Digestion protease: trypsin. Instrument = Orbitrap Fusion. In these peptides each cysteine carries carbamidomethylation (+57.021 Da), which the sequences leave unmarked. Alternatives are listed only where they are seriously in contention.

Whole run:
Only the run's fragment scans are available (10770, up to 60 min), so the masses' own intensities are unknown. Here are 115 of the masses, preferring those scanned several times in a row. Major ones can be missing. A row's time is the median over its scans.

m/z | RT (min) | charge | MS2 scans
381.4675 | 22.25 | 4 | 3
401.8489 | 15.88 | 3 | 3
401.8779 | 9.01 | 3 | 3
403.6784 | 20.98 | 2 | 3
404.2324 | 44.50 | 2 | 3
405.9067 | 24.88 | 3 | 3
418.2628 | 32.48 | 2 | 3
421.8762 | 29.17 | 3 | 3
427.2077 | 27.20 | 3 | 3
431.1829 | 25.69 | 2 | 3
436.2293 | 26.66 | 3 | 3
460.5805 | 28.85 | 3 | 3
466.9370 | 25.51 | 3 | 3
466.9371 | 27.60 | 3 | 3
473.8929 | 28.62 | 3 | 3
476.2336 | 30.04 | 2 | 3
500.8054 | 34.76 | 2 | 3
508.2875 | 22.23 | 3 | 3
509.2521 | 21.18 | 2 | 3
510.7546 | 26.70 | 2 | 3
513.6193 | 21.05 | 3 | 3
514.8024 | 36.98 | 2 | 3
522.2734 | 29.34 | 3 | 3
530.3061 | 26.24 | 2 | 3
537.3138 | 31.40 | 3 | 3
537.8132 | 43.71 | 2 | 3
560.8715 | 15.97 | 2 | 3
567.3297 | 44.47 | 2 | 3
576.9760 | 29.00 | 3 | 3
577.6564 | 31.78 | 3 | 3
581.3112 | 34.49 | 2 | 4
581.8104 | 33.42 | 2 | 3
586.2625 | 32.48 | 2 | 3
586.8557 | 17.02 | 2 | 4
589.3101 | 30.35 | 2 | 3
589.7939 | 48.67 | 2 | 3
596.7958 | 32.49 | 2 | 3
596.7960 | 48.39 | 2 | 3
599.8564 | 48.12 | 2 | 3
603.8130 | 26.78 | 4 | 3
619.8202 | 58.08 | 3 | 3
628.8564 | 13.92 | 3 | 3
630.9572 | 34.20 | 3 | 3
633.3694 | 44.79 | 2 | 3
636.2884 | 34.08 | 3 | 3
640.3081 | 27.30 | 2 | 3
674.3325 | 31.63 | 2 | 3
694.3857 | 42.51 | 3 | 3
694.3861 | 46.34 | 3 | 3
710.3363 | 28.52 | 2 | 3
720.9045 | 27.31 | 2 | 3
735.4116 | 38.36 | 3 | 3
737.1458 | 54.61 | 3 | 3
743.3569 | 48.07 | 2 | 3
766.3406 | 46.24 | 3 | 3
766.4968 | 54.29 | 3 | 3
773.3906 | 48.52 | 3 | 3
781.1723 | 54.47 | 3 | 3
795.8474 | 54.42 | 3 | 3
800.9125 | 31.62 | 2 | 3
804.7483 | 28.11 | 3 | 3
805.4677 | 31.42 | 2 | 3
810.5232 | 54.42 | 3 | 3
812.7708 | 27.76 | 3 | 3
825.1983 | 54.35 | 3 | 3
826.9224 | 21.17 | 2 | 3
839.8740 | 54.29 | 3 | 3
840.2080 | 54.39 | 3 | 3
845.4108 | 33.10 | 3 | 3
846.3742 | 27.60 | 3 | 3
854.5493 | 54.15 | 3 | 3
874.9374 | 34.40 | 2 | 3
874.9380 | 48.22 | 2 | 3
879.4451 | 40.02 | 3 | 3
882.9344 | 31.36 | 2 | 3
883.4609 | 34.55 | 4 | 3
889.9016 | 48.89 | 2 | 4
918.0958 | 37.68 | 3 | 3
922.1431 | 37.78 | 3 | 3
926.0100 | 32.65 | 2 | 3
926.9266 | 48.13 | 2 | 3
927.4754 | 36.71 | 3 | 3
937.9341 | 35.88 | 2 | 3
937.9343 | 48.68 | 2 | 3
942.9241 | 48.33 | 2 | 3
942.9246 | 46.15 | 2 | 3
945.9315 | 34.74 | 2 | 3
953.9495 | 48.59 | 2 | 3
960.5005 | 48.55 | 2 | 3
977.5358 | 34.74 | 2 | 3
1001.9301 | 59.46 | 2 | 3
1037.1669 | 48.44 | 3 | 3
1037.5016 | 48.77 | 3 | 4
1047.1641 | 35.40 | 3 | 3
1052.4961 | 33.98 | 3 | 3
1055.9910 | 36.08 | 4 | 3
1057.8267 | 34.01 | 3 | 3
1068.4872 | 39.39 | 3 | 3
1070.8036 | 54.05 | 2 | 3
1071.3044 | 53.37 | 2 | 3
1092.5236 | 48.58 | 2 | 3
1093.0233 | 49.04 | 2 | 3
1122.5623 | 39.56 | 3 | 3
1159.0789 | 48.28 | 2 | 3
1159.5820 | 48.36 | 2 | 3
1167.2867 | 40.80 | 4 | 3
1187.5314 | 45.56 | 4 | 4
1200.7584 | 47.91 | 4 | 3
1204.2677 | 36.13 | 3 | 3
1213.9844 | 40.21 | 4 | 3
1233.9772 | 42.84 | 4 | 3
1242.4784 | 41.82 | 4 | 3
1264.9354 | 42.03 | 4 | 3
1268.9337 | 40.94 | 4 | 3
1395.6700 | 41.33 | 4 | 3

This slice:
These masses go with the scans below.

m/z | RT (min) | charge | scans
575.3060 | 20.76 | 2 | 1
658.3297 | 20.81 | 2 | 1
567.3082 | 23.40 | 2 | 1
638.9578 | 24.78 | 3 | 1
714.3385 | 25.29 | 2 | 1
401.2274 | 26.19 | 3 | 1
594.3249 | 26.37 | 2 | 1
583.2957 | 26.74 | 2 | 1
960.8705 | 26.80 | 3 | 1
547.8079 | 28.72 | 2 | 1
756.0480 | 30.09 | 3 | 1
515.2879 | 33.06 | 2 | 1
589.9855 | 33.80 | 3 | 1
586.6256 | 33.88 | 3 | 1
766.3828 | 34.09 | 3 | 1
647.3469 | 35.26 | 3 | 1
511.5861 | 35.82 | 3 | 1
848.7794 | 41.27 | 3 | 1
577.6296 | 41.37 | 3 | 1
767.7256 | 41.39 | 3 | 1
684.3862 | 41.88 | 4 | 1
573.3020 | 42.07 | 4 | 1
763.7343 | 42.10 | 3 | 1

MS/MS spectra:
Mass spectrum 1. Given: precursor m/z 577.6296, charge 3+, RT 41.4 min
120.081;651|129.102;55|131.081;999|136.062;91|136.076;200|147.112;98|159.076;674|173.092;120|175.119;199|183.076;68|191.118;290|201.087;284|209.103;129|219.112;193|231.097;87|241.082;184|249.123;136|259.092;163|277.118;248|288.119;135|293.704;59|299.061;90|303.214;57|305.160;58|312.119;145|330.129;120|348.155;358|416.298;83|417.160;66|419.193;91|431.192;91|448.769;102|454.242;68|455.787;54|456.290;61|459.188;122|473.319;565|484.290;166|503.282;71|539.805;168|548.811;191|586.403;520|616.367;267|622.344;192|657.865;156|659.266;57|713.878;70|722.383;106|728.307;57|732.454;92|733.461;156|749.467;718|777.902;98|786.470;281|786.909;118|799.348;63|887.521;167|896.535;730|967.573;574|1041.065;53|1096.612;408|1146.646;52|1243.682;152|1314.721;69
Possible peptides:
- SAEEAFEAFYLGLKR (confidence 0.99)
Peaks accounted for: 120.081 = immonium F, 131.081 = a2, 136.076 = immonium Y, 159.076 = b2, 173.092 = internal AE-CO, 175.119 = y1, 183.076 = internal AE-H2O, 191.118 = internal AF-CO, 201.087 = internal AE, 219.112 = internal AF, 231.097 = internal EE-CO, 241.082 = internal EE-H2O, 249.123 = internal FE-CO, 259.092 = internal EE, 277.118 = internal FE, 288.119 = b3, 293.704 = y5++, 303.214 = y2, 312.119 = internal AEE-H2O, 330.129 = internal AEE, 348.155 = internal EAF, 416.298 = y3, 417.160 = b4, 419.193 = internal AFEA, 448.769 = y7++, 456.290 = y4-NH3, 473.319 = y4, 484.290 = y8++, 539.805 = y9-H2O++, 548.811 = y9++, 586.403 = y5, 622.344 = y10++, 657.865 = y11++, 713.878 = y12-NH3++, 722.383 = y12++, 749.467 = y6, 777.902 = y13-H2O++, 786.909 = y13++, 896.535 = y7, 967.573 = y8, 1096.612 = y9, 1243.682 = y10, 1314.721 = y11

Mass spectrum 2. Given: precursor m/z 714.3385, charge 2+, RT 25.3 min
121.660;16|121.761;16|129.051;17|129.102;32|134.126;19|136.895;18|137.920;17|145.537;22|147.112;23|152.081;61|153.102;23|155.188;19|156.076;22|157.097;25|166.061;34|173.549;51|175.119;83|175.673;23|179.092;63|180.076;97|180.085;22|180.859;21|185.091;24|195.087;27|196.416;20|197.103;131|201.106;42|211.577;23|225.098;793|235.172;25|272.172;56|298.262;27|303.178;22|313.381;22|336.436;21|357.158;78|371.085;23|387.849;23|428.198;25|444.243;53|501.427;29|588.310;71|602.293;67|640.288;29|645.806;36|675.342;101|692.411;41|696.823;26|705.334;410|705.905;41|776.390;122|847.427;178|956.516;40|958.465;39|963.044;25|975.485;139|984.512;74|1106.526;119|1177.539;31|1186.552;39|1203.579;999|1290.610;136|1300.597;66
Possible peptides:
- HSPMQATSGINER (confidence 0.99)
Peaks accounted for: 157.097 = internal SP-CO, 175.119 = y1, 185.091 = internal SP, 197.103 = a2, 225.098 = b2, 357.158 = internal PMQ, 428.198 = internal PMQA, 588.310 = y5, 602.293 = y11++, 645.806 = y12++, 675.342 = y6, 705.334 = precursor-H2O++, 776.390 = y7, 847.427 = y8, 958.465 = y9-NH3, 975.485 = y9, 1106.526 = y10, 1186.552 = y11-NH3, 1203.579 = y11, 1290.610 = y12

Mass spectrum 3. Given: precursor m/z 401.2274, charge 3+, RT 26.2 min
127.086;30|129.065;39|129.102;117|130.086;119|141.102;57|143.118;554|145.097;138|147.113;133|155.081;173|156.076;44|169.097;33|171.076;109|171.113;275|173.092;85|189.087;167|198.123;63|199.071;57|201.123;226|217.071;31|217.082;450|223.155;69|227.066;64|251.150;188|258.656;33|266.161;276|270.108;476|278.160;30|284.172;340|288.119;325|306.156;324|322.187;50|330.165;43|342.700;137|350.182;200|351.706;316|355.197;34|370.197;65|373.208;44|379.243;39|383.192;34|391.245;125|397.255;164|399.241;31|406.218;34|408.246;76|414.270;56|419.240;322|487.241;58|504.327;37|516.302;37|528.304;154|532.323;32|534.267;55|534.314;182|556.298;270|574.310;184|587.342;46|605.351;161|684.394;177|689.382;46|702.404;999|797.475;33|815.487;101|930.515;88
Possible peptides:
- VATDLPAHLHK (confidence 0.99)
Peaks accounted for: 129.102 = y1-H2O, 130.086 = y1-NH3, 143.118 = a2, 147.113 = y1, 171.113 = b2, 266.161 = y2-H2O, 270.108 = internal ATD-H2O, 284.172 = y2, 288.119 = internal ATD, 306.156 = internal PAH, 322.187 = internal AHL, 330.165 = internal TDL, 351.706 = y6++, 379.243 = y3-H2O, 397.255 = y3, 408.246 = y7++, 419.240 = internal LPAH, 516.302 = y4-H2O, 534.314 = y4, 556.298 = internal PAHLH, 605.351 = y5, 702.404 = y6, 815.487 = y7, 930.515 = y8

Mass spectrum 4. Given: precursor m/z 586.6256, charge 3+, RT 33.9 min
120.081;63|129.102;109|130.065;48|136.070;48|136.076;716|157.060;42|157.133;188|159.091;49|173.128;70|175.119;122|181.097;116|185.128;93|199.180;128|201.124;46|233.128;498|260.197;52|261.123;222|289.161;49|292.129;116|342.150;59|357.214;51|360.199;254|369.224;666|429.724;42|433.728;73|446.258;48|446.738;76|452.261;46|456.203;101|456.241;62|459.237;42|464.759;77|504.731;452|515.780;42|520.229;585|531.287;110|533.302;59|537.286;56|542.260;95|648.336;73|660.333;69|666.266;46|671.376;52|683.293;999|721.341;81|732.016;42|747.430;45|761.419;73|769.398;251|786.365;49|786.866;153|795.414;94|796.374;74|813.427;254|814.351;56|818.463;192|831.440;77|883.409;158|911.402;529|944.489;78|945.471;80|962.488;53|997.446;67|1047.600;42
Possible peptides:
- YQKLDINSLYCANR (confidence 0.99)
Peaks accounted for: 136.076 = immonium Y, 175.119 = y1, 289.161 = y2, 292.129 = b2, 342.150 = y5++, 357.214 = internal KLD, 360.199 = y3, 429.724 = b7-NH3++, 520.229 = y4, 533.302 = b4, 648.336 = b5, 666.266 = y5-NH3, 683.293 = y5, 761.419 = b6, 796.374 = y6, 883.409 = y7, 944.489 = b8-H2O, 945.471 = b8-NH3, 962.488 = b8, 997.446 = y8

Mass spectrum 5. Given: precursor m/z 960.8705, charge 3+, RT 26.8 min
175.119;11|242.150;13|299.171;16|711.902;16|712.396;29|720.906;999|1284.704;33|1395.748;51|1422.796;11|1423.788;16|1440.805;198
Possible peptides:
- KIEILVVLCVICVYVSAKDFVVGTR (confidence 0.35)
- PRGQPNTALLSLVLMAGTFFIAFFLR (confidence 0.05)
- another sequence or form (confidence 0.60)
Different peptides fit this precursor.
Peaks accounted for under the best match: 175.119 = y1, 711.902 = b12-H2O++, 712.396 = b12-NH3++, 720.906 = b12++, 1422.796 = b12-H2O, 1423.788 = b12-NH3, 1440.805 = b12

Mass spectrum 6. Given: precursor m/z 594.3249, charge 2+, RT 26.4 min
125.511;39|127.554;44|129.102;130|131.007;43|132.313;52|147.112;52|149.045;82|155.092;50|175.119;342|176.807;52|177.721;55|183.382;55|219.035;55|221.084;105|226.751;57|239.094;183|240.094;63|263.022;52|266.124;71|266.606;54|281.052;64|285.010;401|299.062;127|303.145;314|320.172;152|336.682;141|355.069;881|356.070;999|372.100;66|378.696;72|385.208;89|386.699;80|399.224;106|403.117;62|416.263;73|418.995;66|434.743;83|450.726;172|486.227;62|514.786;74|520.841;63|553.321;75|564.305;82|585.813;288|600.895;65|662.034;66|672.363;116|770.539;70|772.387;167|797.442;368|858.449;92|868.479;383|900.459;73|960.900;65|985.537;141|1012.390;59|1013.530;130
Possible peptides:
- YRAPFHQLR (confidence 0.99)
Peaks accounted for: 175.119 = y1, 303.145 = b2-NH3, 320.172 = b2, 386.699 = b6++, 399.224 = y6++, 416.263 = y3, 434.743 = y7++, 450.726 = b7++, 553.321 = y4, 585.813 = precursor-NH3++, 772.387 = b6, 797.442 = y6, 868.479 = y7, 985.537 = a8, 1013.530 = b8

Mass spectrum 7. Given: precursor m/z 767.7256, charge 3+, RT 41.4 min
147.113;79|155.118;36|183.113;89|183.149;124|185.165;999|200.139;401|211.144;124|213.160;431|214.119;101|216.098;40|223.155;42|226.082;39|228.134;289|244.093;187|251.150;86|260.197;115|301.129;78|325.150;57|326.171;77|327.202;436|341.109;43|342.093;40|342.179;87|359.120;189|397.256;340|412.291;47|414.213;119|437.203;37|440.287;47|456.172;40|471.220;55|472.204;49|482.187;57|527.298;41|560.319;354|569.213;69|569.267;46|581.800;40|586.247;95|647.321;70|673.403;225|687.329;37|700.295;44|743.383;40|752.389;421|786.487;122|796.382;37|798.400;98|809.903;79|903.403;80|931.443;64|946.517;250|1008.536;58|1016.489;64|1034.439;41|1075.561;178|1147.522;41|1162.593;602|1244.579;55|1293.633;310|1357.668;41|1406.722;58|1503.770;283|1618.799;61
Possible peptides:
- LVNLNEDPLMSECLLYHIK (confidence 0.99)
Peaks accounted for: 147.113 = y1, 183.149 = internal PL-CO, 185.165 = a2, 200.139 = internal NL-CO, 211.144 = internal PL, 213.160 = b2, 214.119 = internal VN, 216.098 = internal NE-CO, 223.155 = internal HI-CO, 226.082 = internal NE-H2O, 228.134 = internal NL, 244.093 = internal NE, 251.150 = internal HI, 260.197 = y2, 301.129 = internal YH, 326.171 = internal DPL, 327.202 = b3, 341.109 = internal NED-H2O, 342.179 = internal NLN, 359.120 = internal NED, 397.256 = y3, 412.291 = a4, 414.213 = internal LYH, 440.287 = b4, 456.172 = internal NEDP, 471.220 = internal NLNE, 472.204 = internal LNED, 527.298 = internal LLYH, 560.319 = y4, 581.800 = y9++, 647.321 = y10++, 673.403 = y5, 743.383 = y12-H2O++, 752.389 = y12++, 786.487 = y6, 798.400 = b7, 809.903 = y13++, 931.443 = y15++, 946.517 = y7, 1008.536 = b9, 1075.561 = y8, 1162.593 = y9, 1293.633 = y10, 1406.722 = y11, 1503.770 = y12, 1618.799 = y13

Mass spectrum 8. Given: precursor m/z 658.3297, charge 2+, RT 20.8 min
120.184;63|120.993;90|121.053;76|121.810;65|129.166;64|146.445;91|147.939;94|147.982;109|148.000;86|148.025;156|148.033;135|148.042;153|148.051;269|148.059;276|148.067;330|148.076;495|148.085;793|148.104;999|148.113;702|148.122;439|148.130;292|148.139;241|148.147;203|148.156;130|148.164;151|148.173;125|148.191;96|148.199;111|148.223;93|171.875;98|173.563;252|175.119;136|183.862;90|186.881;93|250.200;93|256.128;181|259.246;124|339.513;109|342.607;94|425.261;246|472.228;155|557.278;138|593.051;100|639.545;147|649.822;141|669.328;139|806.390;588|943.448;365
Possible peptides:
- TTAVHHEDHLR (confidence 0.99)
Peaks accounted for: 175.119 = y1, 256.128 = b3-H2O, 425.261 = y3, 472.228 = y7++, 557.278 = y9++, 669.328 = y5, 806.390 = y6, 943.448 = y7

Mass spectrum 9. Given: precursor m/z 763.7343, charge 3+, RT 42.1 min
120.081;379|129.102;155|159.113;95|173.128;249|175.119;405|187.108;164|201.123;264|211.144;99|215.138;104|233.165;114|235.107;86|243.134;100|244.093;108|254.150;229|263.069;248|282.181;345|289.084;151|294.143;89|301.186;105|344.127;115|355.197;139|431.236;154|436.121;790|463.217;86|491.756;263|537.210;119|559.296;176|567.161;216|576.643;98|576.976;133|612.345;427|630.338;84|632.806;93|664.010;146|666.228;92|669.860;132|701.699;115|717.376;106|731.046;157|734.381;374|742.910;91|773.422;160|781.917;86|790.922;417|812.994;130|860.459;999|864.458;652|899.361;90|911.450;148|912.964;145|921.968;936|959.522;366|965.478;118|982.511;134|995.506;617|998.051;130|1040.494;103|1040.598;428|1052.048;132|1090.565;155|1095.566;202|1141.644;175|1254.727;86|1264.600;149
Possible peptides:
- VSLFDFLEDKLPNVPERDR (confidence 0.99)
Peaks accounted for: 120.081 = immonium F, 159.113 = a2, 173.128 = internal SL-CO, 175.119 = y1, 187.108 = b2, 201.123 = internal SL, 211.144 = internal LP, 215.138 = internal LE-CO, 243.134 = internal LE, 282.181 = b3-H2O, 463.217 = internal SLFD, 491.756 = y8++, 612.345 = y10++, 664.010 = y16+++, 669.860 = y11++, 701.699 = y17+++, 734.381 = y12++, 781.917 = y13-H2O++, 790.922 = y13++, 864.458 = y14++, 912.964 = y15-H2O++, 921.968 = y15++, 965.478 = y8-NH3, 982.511 = y8, 995.506 = y16++, 1052.048 = y17++, 1095.566 = y18++

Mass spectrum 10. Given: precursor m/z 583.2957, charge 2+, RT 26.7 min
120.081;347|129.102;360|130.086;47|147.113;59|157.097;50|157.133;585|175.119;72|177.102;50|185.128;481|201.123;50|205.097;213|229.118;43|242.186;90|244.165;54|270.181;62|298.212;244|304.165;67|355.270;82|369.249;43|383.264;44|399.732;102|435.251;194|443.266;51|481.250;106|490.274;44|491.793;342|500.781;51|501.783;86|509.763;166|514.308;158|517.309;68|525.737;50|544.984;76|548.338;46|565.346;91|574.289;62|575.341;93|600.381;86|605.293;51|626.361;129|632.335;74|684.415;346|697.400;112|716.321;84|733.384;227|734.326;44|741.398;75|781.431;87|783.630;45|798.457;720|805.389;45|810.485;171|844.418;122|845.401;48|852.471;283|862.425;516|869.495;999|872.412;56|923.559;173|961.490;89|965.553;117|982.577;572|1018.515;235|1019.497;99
Possible peptides:
- FGVETDRVDK (confidence 0.99)
Peaks accounted for: 120.081 = immonium F, 129.102 = y1-H2O, 130.086 = y1-NH3, 147.113 = y1, 177.102 = a2, 205.097 = b2, 304.165 = b3, 481.250 = y8++, 509.763 = y9++, 517.309 = y4, 574.289 = precursor-H2O++, 632.335 = y5, 733.384 = y6, 805.389 = b7, 844.418 = y7-H2O, 845.401 = y7-NH3, 862.425 = y7, 961.490 = y8, 1018.515 = y9
Probably co-isolated: AIIANGINRPK (2+), giving 185.128 = b2, 244.165 = y2, 298.212 = b3, 369.249 = b4, 514.308 = y4, 684.415 = y6, 798.457 = y7, 869.495 = y8, 982.577 = y9

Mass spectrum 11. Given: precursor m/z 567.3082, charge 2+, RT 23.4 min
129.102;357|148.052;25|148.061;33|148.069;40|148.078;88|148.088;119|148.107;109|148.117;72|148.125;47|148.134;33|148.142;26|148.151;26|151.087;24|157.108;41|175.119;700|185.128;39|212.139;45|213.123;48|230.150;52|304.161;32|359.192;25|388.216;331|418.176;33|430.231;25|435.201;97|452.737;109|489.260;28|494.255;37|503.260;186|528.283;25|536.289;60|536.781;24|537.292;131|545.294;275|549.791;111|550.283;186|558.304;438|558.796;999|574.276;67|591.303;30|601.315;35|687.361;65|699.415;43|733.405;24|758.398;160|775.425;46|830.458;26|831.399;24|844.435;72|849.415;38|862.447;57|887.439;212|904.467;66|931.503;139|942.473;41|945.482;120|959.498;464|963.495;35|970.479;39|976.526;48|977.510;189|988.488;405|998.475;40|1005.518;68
Possible peptides:
- KTEALRMER (confidence 0.50)
- KTEAIRMER (confidence 0.50)
The I/L forms fit the peaks equally well.
Peaks accounted for under the best match: 157.108 = y1-H2O, 175.119 = y1, 185.128 = internal AL, 212.139 = b2-H2O, 213.123 = b2-NH3, 230.150 = b2, 304.161 = y2, 359.192 = b3, 388.216 = y6++, 418.176 = y3-NH3, 430.231 = b4, 435.201 = y3, 452.737 = y7++, 494.255 = y8-H2O++, 503.260 = y8++, 558.304 = precursor-H2O++, 558.796 = precursor-NH3++, 574.276 = y4-NH3, 591.303 = y4, 687.361 = y5-NH3, 699.415 = b6, 758.398 = y6-NH3, 775.425 = y6, 830.458 = b7, 887.439 = y7-NH3, 904.467 = y7, 931.503 = a8, 942.473 = b8-NH3, 959.498 = b8, 988.488 = y8-NH3, 1005.518 = y8

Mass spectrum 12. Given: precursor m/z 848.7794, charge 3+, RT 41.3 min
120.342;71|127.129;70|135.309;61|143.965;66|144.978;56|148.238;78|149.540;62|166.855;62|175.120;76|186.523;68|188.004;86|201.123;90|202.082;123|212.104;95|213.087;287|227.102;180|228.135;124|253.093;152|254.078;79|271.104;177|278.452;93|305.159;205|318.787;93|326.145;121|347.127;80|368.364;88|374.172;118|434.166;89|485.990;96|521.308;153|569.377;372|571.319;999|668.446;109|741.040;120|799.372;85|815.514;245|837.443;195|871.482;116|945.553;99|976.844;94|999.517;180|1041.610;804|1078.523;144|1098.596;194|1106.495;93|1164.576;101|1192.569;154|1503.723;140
Possible peptides:
- GGLAGGAAAHDSLNPDVPEFVPLALR (confidence 0.90)
Peaks accounted for: 175.120 = y1, 228.135 = b3, 374.172 = internal PEF, 521.308 = y9++, 569.377 = y5, 668.446 = y6, 815.514 = y7, 1041.610 = y9, 1078.523 = b13, 1164.576 = a14, 1192.569 = b14, 1503.723 = b17

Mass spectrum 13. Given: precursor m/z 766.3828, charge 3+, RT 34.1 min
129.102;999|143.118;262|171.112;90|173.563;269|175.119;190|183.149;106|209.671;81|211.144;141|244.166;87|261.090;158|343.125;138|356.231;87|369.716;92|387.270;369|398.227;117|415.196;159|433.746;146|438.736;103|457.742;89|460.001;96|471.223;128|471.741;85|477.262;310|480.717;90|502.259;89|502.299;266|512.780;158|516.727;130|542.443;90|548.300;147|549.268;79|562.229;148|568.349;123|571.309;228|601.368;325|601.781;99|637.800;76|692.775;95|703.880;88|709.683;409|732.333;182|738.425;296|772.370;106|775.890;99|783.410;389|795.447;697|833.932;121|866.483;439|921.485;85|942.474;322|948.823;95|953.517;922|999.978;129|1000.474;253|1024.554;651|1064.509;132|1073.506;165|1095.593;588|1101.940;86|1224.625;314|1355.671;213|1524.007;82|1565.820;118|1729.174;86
Possible peptides:
- GIKGDCTPLMEAASAGHVDIVR (confidence 0.99)
Peaks accounted for: 143.118 = a2, 171.112 = b2, 175.119 = y1, 183.149 = internal PL-CO, 211.144 = internal PL, 261.090 = internal ME, 356.231 = b4, 369.716 = y6++, 387.270 = y3, 398.227 = y7++, 415.196 = b8++, 433.746 = y8++, 471.741 = b9++, 477.262 = y9++, 502.299 = y4, 512.780 = y10++, 548.300 = y11++, 601.368 = y5, 601.781 = b11++, 709.683 = y20+++, 732.333 = b7, 738.425 = y6, 783.410 = y15++, 795.447 = y7, 833.932 = y16++, 866.483 = y8, 942.474 = b9, 953.517 = y9, 999.978 = y19++, 1000.474 = y19++ isotope, 1024.554 = y10, 1073.506 = b10, 1095.593 = y11, 1224.625 = y12, 1355.671 = y13, 1565.820 = y15

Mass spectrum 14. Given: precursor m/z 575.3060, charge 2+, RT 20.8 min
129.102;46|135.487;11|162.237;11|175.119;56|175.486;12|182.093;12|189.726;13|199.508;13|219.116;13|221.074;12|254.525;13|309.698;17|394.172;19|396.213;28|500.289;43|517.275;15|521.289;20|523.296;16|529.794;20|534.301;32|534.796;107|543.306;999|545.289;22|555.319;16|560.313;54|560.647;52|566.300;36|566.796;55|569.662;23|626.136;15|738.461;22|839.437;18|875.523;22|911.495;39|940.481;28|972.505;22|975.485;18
Possible peptides:
- KTEALRM[Oxidation]ER (confidence 0.35)
- KTEAIRM[Oxidation]ER (confidence 0.35)
- another sequence or form (confidence 0.30)
The I/L forms fit the peaks equally well.
Peaks accounted for under the best match: 175.119 = y1, 396.213 = y6++, 543.306 = b5, 566.300 = precursor-H2O++, 566.796 = precursor-NH3++, 911.495 = b8-CH4SO, 975.485 = b8

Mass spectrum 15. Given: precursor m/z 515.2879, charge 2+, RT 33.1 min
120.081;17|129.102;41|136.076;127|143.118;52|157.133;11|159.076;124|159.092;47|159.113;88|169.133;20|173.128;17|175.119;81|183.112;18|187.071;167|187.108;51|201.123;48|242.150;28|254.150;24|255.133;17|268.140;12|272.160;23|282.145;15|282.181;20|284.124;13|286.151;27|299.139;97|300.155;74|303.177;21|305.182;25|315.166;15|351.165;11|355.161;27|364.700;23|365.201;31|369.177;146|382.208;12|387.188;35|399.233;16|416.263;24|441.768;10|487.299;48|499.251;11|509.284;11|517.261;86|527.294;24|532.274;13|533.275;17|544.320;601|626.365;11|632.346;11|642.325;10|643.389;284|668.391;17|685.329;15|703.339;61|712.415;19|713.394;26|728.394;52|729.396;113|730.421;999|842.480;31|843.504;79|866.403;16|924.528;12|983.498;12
Possible peptides:
- DAISVGALQR (confidence 0.99)
Peaks accounted for: 159.076 = a2, 159.113 = internal SV-CO, 173.128 = internal IS-CO, 175.119 = y1, 183.112 = internal IS-H2O, 187.071 = b2, 187.108 = internal SV, 201.123 = internal IS, 242.150 = internal LQ, 272.160 = a3, 282.145 = b3-H2O, 286.151 = y2-NH3, 300.155 = b3, 303.177 = y2, 315.166 = internal SVGA, 369.177 = b4-H2O, 387.188 = b4, 399.233 = y3-NH3, 416.263 = y3, 487.299 = y4, 527.294 = y5-NH3, 544.320 = y5, 626.365 = y6-NH3, 643.389 = y6, 712.415 = y7-H2O, 713.394 = y7-NH3, 730.421 = y7, 843.504 = y8
Probably co-isolated: YYWPDGTK (2+), giving 305.182 = y3, 517.261 = y5, 703.339 = y6, 866.403 = y7

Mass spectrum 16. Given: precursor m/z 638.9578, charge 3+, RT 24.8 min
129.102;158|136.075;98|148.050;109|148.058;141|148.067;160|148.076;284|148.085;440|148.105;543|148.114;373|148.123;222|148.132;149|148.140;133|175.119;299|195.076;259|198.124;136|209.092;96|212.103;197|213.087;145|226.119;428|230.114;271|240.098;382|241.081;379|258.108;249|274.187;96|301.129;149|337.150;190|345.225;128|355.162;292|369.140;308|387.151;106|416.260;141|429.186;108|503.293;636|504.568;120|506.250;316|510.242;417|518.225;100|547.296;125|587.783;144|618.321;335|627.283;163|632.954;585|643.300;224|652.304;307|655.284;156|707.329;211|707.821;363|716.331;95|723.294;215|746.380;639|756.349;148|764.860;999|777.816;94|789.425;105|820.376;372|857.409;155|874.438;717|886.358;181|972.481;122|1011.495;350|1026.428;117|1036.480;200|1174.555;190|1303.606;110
Possible peptides:
- QEEPQEYHQQE[Methyl]SAAAR (confidence 0.85)
- another sequence or form (confidence 0.15)
Peaks accounted for: 136.075 = immonium Y, 175.119 = y1, 198.124 = internal PQ-CO, 226.119 = internal PQ, 230.114 = a2, 240.098 = b2-H2O, 241.081 = b2-NH3, 258.108 = b2, 301.129 = internal YH, 337.150 = internal EPQ-H2O, 355.162 = internal EPQ, 369.140 = b3-H2O, 387.151 = b3, 429.186 = internal YHQ, 506.250 = y9++, 510.242 = y13+++, 518.225 = internal PQEY, 587.783 = y10++, 618.321 = y6, 632.954 = precursor-H2O+++, 643.300 = y11-H2O++, 652.304 = y11++, 655.284 = internal PQEYH, 707.329 = y12-H2O++, 707.821 = y12-NH3++, 716.331 = y12++, 723.294 = b6-H2O, 746.380 = y7, 756.349 = y13-NH3++, 764.860 = y13++, 820.376 = y14-H2O++, 857.409 = y8-NH3, 874.438 = y8, 886.358 = b7-H2O, 1011.495 = y9, 1174.555 = y10, 1303.606 = y11

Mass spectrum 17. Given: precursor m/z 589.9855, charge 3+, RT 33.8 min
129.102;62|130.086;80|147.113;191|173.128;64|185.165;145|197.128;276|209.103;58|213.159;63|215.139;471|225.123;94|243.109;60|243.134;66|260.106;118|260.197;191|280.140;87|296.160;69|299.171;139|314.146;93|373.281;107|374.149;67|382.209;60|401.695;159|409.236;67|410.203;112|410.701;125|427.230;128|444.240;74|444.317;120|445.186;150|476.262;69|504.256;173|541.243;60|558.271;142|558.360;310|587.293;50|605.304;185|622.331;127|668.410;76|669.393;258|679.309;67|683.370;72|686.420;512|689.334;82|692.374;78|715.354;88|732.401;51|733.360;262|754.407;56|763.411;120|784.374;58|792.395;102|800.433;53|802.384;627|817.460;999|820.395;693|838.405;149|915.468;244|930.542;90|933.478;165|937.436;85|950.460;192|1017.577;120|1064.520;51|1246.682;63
Possible peptides:
- ELAAHTQSIMQNALIK (confidence 0.99)
Peaks accounted for: 129.102 = y1-H2O, 130.086 = y1-NH3, 147.113 = y1, 209.103 = internal AH, 215.139 = a2, 225.123 = b2-H2O, 243.109 = internal QN, 243.134 = b2, 260.106 = internal MQ, 260.197 = y2, 280.140 = internal AAH, 296.160 = b3-H2O, 299.171 = internal NAL, 314.146 = internal QNA, 373.281 = y3, 374.149 = internal MQN, 409.236 = y7++, 410.701 = b8-H2O++, 427.230 = internal QNAL, 444.317 = y4, 445.186 = internal MQNA, 504.256 = b5-H2O, 558.360 = y5, 605.304 = b6-H2O, 669.393 = y6-NH3, 683.370 = y12-H2O++, 686.420 = y6, 689.334 = b13-H2O++, 692.374 = y12++, 733.360 = b7-H2O, 754.407 = y14-H2O++, 763.411 = y14++, 800.433 = y7-NH3, 817.460 = y7, 820.395 = b8-H2O, 838.405 = b8, 930.542 = y8, 933.478 = b9-H2O, 1017.577 = y9, 1064.520 = b10-H2O, 1246.682 = y11

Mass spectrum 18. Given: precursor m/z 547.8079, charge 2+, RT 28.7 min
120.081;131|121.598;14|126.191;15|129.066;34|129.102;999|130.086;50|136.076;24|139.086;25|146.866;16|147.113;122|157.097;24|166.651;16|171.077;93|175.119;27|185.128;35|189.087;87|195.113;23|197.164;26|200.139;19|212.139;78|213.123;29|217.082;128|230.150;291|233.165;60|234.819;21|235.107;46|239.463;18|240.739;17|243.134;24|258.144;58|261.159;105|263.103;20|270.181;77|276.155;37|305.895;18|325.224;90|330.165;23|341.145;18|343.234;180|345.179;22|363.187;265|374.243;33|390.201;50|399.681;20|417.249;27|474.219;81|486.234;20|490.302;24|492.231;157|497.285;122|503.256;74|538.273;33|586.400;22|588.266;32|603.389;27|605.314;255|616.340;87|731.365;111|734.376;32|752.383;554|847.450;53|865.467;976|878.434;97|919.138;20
Possible peptides:
- TKLFLESEK (confidence 0.99)
Peaks accounted for: 120.081 = immonium F, 129.102 = y1-H2O, 130.086 = y1-NH3, 147.113 = y1, 189.087 = internal ES-CO, 212.139 = b2-H2O, 213.123 = b2-NH3, 217.082 = internal ES, 230.150 = b2, 233.165 = internal LF-CO, 243.134 = internal LE, 258.144 = y2-H2O, 261.159 = internal LF, 276.155 = y2, 325.224 = b3-H2O, 330.165 = internal LES, 343.234 = b3, 345.179 = y3-H2O, 363.187 = y3, 374.243 = internal LFL, 390.201 = internal FLE, 474.219 = y4-H2O, 490.302 = b4, 492.231 = y4, 497.285 = y8++, 603.389 = b5, 605.314 = y5, 734.376 = y6-H2O, 752.383 = y6, 847.450 = y7-H2O, 865.467 = y7

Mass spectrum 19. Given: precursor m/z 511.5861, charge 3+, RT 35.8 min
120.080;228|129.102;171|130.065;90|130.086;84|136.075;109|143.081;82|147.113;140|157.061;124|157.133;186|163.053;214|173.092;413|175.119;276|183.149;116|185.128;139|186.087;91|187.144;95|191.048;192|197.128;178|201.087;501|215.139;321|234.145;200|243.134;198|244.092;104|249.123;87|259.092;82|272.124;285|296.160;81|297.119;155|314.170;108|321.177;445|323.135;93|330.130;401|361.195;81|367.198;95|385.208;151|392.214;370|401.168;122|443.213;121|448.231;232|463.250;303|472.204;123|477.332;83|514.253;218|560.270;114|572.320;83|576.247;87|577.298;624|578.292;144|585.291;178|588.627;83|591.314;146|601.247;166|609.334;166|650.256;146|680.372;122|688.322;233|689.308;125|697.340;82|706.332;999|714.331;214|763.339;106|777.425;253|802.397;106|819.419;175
Possible peptides:
- AEEIAAEIENAASSK (confidence 0.99)
Peaks accounted for: 129.102 = y1-H2O, 130.086 = y1-NH3, 143.081 = internal AA, 147.113 = y1, 157.133 = internal IA-CO, 173.092 = a2, 185.128 = internal IA, 186.087 = internal NA, 201.087 = b2, 215.139 = internal EI-CO, 234.145 = y2, 243.134 = internal EI, 244.092 = internal EN, 259.092 = internal EE, 272.124 = internal AAE, 296.160 = internal EIA-H2O, 314.170 = internal EIA, 321.177 = y3, 330.130 = b3, 385.208 = internal EIAA, 392.214 = y4, 443.213 = b4, 463.250 = y5, 514.253 = b5, 560.270 = y6-NH3, 577.298 = y6, 585.291 = b6, 688.322 = y7-H2O, 689.308 = y7-NH3, 706.332 = y7, 714.331 = b7, 802.397 = y8-NH3, 819.419 = y8

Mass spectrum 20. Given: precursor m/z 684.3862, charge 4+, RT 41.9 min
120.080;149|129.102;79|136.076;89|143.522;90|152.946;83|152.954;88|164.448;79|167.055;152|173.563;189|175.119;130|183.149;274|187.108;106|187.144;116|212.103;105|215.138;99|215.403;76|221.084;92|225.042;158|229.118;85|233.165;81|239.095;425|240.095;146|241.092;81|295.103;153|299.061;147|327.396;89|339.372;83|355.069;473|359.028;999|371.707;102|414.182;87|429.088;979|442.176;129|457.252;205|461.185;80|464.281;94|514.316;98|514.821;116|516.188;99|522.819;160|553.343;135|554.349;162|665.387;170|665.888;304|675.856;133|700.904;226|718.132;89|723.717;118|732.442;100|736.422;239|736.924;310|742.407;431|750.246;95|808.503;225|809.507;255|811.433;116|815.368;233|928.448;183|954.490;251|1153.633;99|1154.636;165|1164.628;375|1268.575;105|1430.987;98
Possible peptides:
- HRAPVIGITVLDGAAVPLPDPLEVER (confidence 0.90)
Peaks accounted for: 175.119 = y1, 371.707 = y6++, 464.281 = b9-H2O++, 522.819 = b10++, 665.387 = b13++, 700.904 = b14++, 736.422 = b15++, 736.924 = b15++ isotope, 742.407 = y6, 954.490 = y8, 1164.628 = y10

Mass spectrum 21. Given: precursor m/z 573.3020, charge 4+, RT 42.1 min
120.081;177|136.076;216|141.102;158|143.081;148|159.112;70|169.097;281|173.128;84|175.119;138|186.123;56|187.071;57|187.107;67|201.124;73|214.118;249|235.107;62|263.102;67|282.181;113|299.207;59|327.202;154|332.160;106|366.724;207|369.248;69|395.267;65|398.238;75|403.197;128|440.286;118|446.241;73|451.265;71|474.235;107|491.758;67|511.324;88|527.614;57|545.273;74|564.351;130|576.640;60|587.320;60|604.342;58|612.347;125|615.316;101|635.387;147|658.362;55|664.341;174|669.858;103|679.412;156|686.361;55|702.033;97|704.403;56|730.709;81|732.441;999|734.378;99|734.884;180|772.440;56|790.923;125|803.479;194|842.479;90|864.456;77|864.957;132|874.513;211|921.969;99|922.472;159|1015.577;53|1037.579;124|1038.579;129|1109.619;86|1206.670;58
Possible peptides:
- VSLFDFLEDKLPNVPERDR selected as M+1 (confidence 0.99)
Peaks accounted for: 120.081 = immonium F, 159.112 = a2, 169.097 = b2-H2O, 175.119 = y1, 187.107 = b2, 282.181 = b3-H2O, 491.758 = y8++, 527.614 = y13+++, 576.640 = y14+++, 612.347 = y10++, 669.858 = y11++, 730.709 = y18+++, 734.378 = y12++, 734.884 = y12++ isotope, 790.923 = y13++, 864.456 = y14++, 864.957 = y14++ isotope, 921.969 = y15++, 922.472 = b16++

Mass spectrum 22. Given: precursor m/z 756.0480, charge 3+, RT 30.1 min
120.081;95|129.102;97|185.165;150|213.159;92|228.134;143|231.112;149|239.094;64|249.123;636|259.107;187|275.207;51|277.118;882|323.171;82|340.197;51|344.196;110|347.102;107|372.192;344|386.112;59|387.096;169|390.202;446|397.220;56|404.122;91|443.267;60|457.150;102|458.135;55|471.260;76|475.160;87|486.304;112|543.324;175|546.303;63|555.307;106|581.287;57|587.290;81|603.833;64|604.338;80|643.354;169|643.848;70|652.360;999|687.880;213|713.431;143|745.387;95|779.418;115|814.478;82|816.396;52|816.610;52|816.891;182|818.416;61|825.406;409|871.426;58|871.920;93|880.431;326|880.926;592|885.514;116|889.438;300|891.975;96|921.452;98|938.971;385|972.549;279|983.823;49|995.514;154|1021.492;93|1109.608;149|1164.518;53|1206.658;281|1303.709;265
Possible peptides:
- EFLVQCDAPPHSATGLGPNKK (confidence 0.99)
Peaks accounted for: 120.081 = immonium F, 129.102 = y1-H2O, 185.165 = internal LV-CO, 213.159 = internal LV, 228.134 = internal VQ, 249.123 = a2, 259.107 = b2-H2O, 275.207 = y2, 277.118 = b2, 340.197 = internal PNK, 347.102 = internal CDA, 372.192 = b3-H2O, 390.202 = b3, 397.220 = internal GPNK, 404.122 = internal QCD, 471.260 = b4-H2O, 475.160 = internal QCDA, 486.304 = y4, 543.324 = y5, 546.303 = y11-H2O++, 555.307 = y11++, 603.833 = y12++, 604.338 = y12++ isotope, 643.354 = y13-H2O++, 643.848 = y13-NH3++, 652.360 = y13++, 687.880 = y14++, 713.431 = y7, 745.387 = y15++, 814.478 = y8, 816.396 = y16-H2O++, 816.891 = y16-NH3++, 825.406 = y16++, 880.431 = y17-H2O++, 880.926 = y17-NH3++, 885.514 = y9, 889.438 = y17++, 938.971 = y18++, 972.549 = y10, 995.514 = y19++, 1109.608 = y11, 1206.658 = y12, 1303.709 = y13

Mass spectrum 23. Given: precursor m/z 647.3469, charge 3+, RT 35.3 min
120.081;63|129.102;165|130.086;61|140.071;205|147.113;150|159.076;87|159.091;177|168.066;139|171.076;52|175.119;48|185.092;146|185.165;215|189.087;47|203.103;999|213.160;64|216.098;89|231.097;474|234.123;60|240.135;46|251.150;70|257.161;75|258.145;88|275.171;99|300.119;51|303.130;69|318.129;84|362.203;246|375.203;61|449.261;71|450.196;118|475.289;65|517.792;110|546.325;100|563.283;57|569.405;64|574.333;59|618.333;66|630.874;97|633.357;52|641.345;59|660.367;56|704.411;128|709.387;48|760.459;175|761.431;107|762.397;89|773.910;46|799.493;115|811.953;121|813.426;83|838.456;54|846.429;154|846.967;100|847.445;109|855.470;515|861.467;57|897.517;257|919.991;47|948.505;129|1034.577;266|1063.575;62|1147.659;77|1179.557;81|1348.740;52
Possible peptides:
- TESTNFLLHHLTALSQK (confidence 0.99)
Peaks accounted for: 120.081 = immonium F, 129.102 = y1-H2O, 130.086 = y1-NH3, 147.113 = y1, 171.076 = internal ST-H2O, 189.087 = internal ST, 203.103 = a2, 216.098 = internal TN, 231.097 = b2, 251.150 = internal LH, 257.161 = y2-H2O, 258.145 = y2-NH3, 275.171 = y2, 300.119 = b3-H2O, 303.130 = internal STN, 318.129 = b3, 362.203 = y3, 375.203 = internal NFL, 449.261 = y8++, 450.196 = internal STNF, 475.289 = y4, 517.792 = y9++, 546.325 = y5, 574.333 = y10++, 630.874 = y11++, 641.345 = precursor-H2O+++, 704.411 = y12++, 760.459 = y7, 761.431 = y13++, 811.953 = y14++, 855.470 = y15++, 897.517 = y8, 919.991 = y16++, 1034.577 = y9, 1147.659 = y10

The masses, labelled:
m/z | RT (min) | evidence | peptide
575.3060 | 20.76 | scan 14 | KTEALRM[Oxidation]ER (only a guess)
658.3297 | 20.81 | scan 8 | TTAVHHEDHLR
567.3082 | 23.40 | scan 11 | KTEALRMER (I or L uncertain)
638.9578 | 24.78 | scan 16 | QEEPQEYHQQE[Methyl]SAAAR
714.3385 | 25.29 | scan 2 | HSPMQATSGINER
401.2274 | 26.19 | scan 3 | VATDLPAHLHK
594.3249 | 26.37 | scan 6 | YRAPFHQLR
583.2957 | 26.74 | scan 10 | FGVETDRVDK
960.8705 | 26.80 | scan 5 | KIEILVVLCVICVYVSAKDFVVGTR (only a guess)
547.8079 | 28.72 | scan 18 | TKLFLESEK
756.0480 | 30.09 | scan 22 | EFLVQCDAPPHSATGLGPNKK
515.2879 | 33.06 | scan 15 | DAISVGALQR
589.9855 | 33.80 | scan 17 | ELAAHTQSIMQNALIK
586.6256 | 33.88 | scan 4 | YQKLDINSLYCANR
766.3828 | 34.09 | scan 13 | GIKGDCTPLMEAASAGHVDIVR
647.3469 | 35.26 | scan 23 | TESTNFLLHHLTALSQK
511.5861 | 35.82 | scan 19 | AEEIAAEIENAASSK
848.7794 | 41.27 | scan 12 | GGLAGGAAAHDSLNPDVPEFVPLALR
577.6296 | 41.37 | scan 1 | SAEEAFEAFYLGLKR
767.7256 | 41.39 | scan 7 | LVNLNEDPLMSECLLYHIK
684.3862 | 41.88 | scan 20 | HRAPVIGITVLDGAAVPLPDPLEVER
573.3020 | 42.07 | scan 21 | VSLFDFLEDKLPNVPERDR selected as M+1
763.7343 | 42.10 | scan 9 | VSLFDFLEDKLPNVPERDR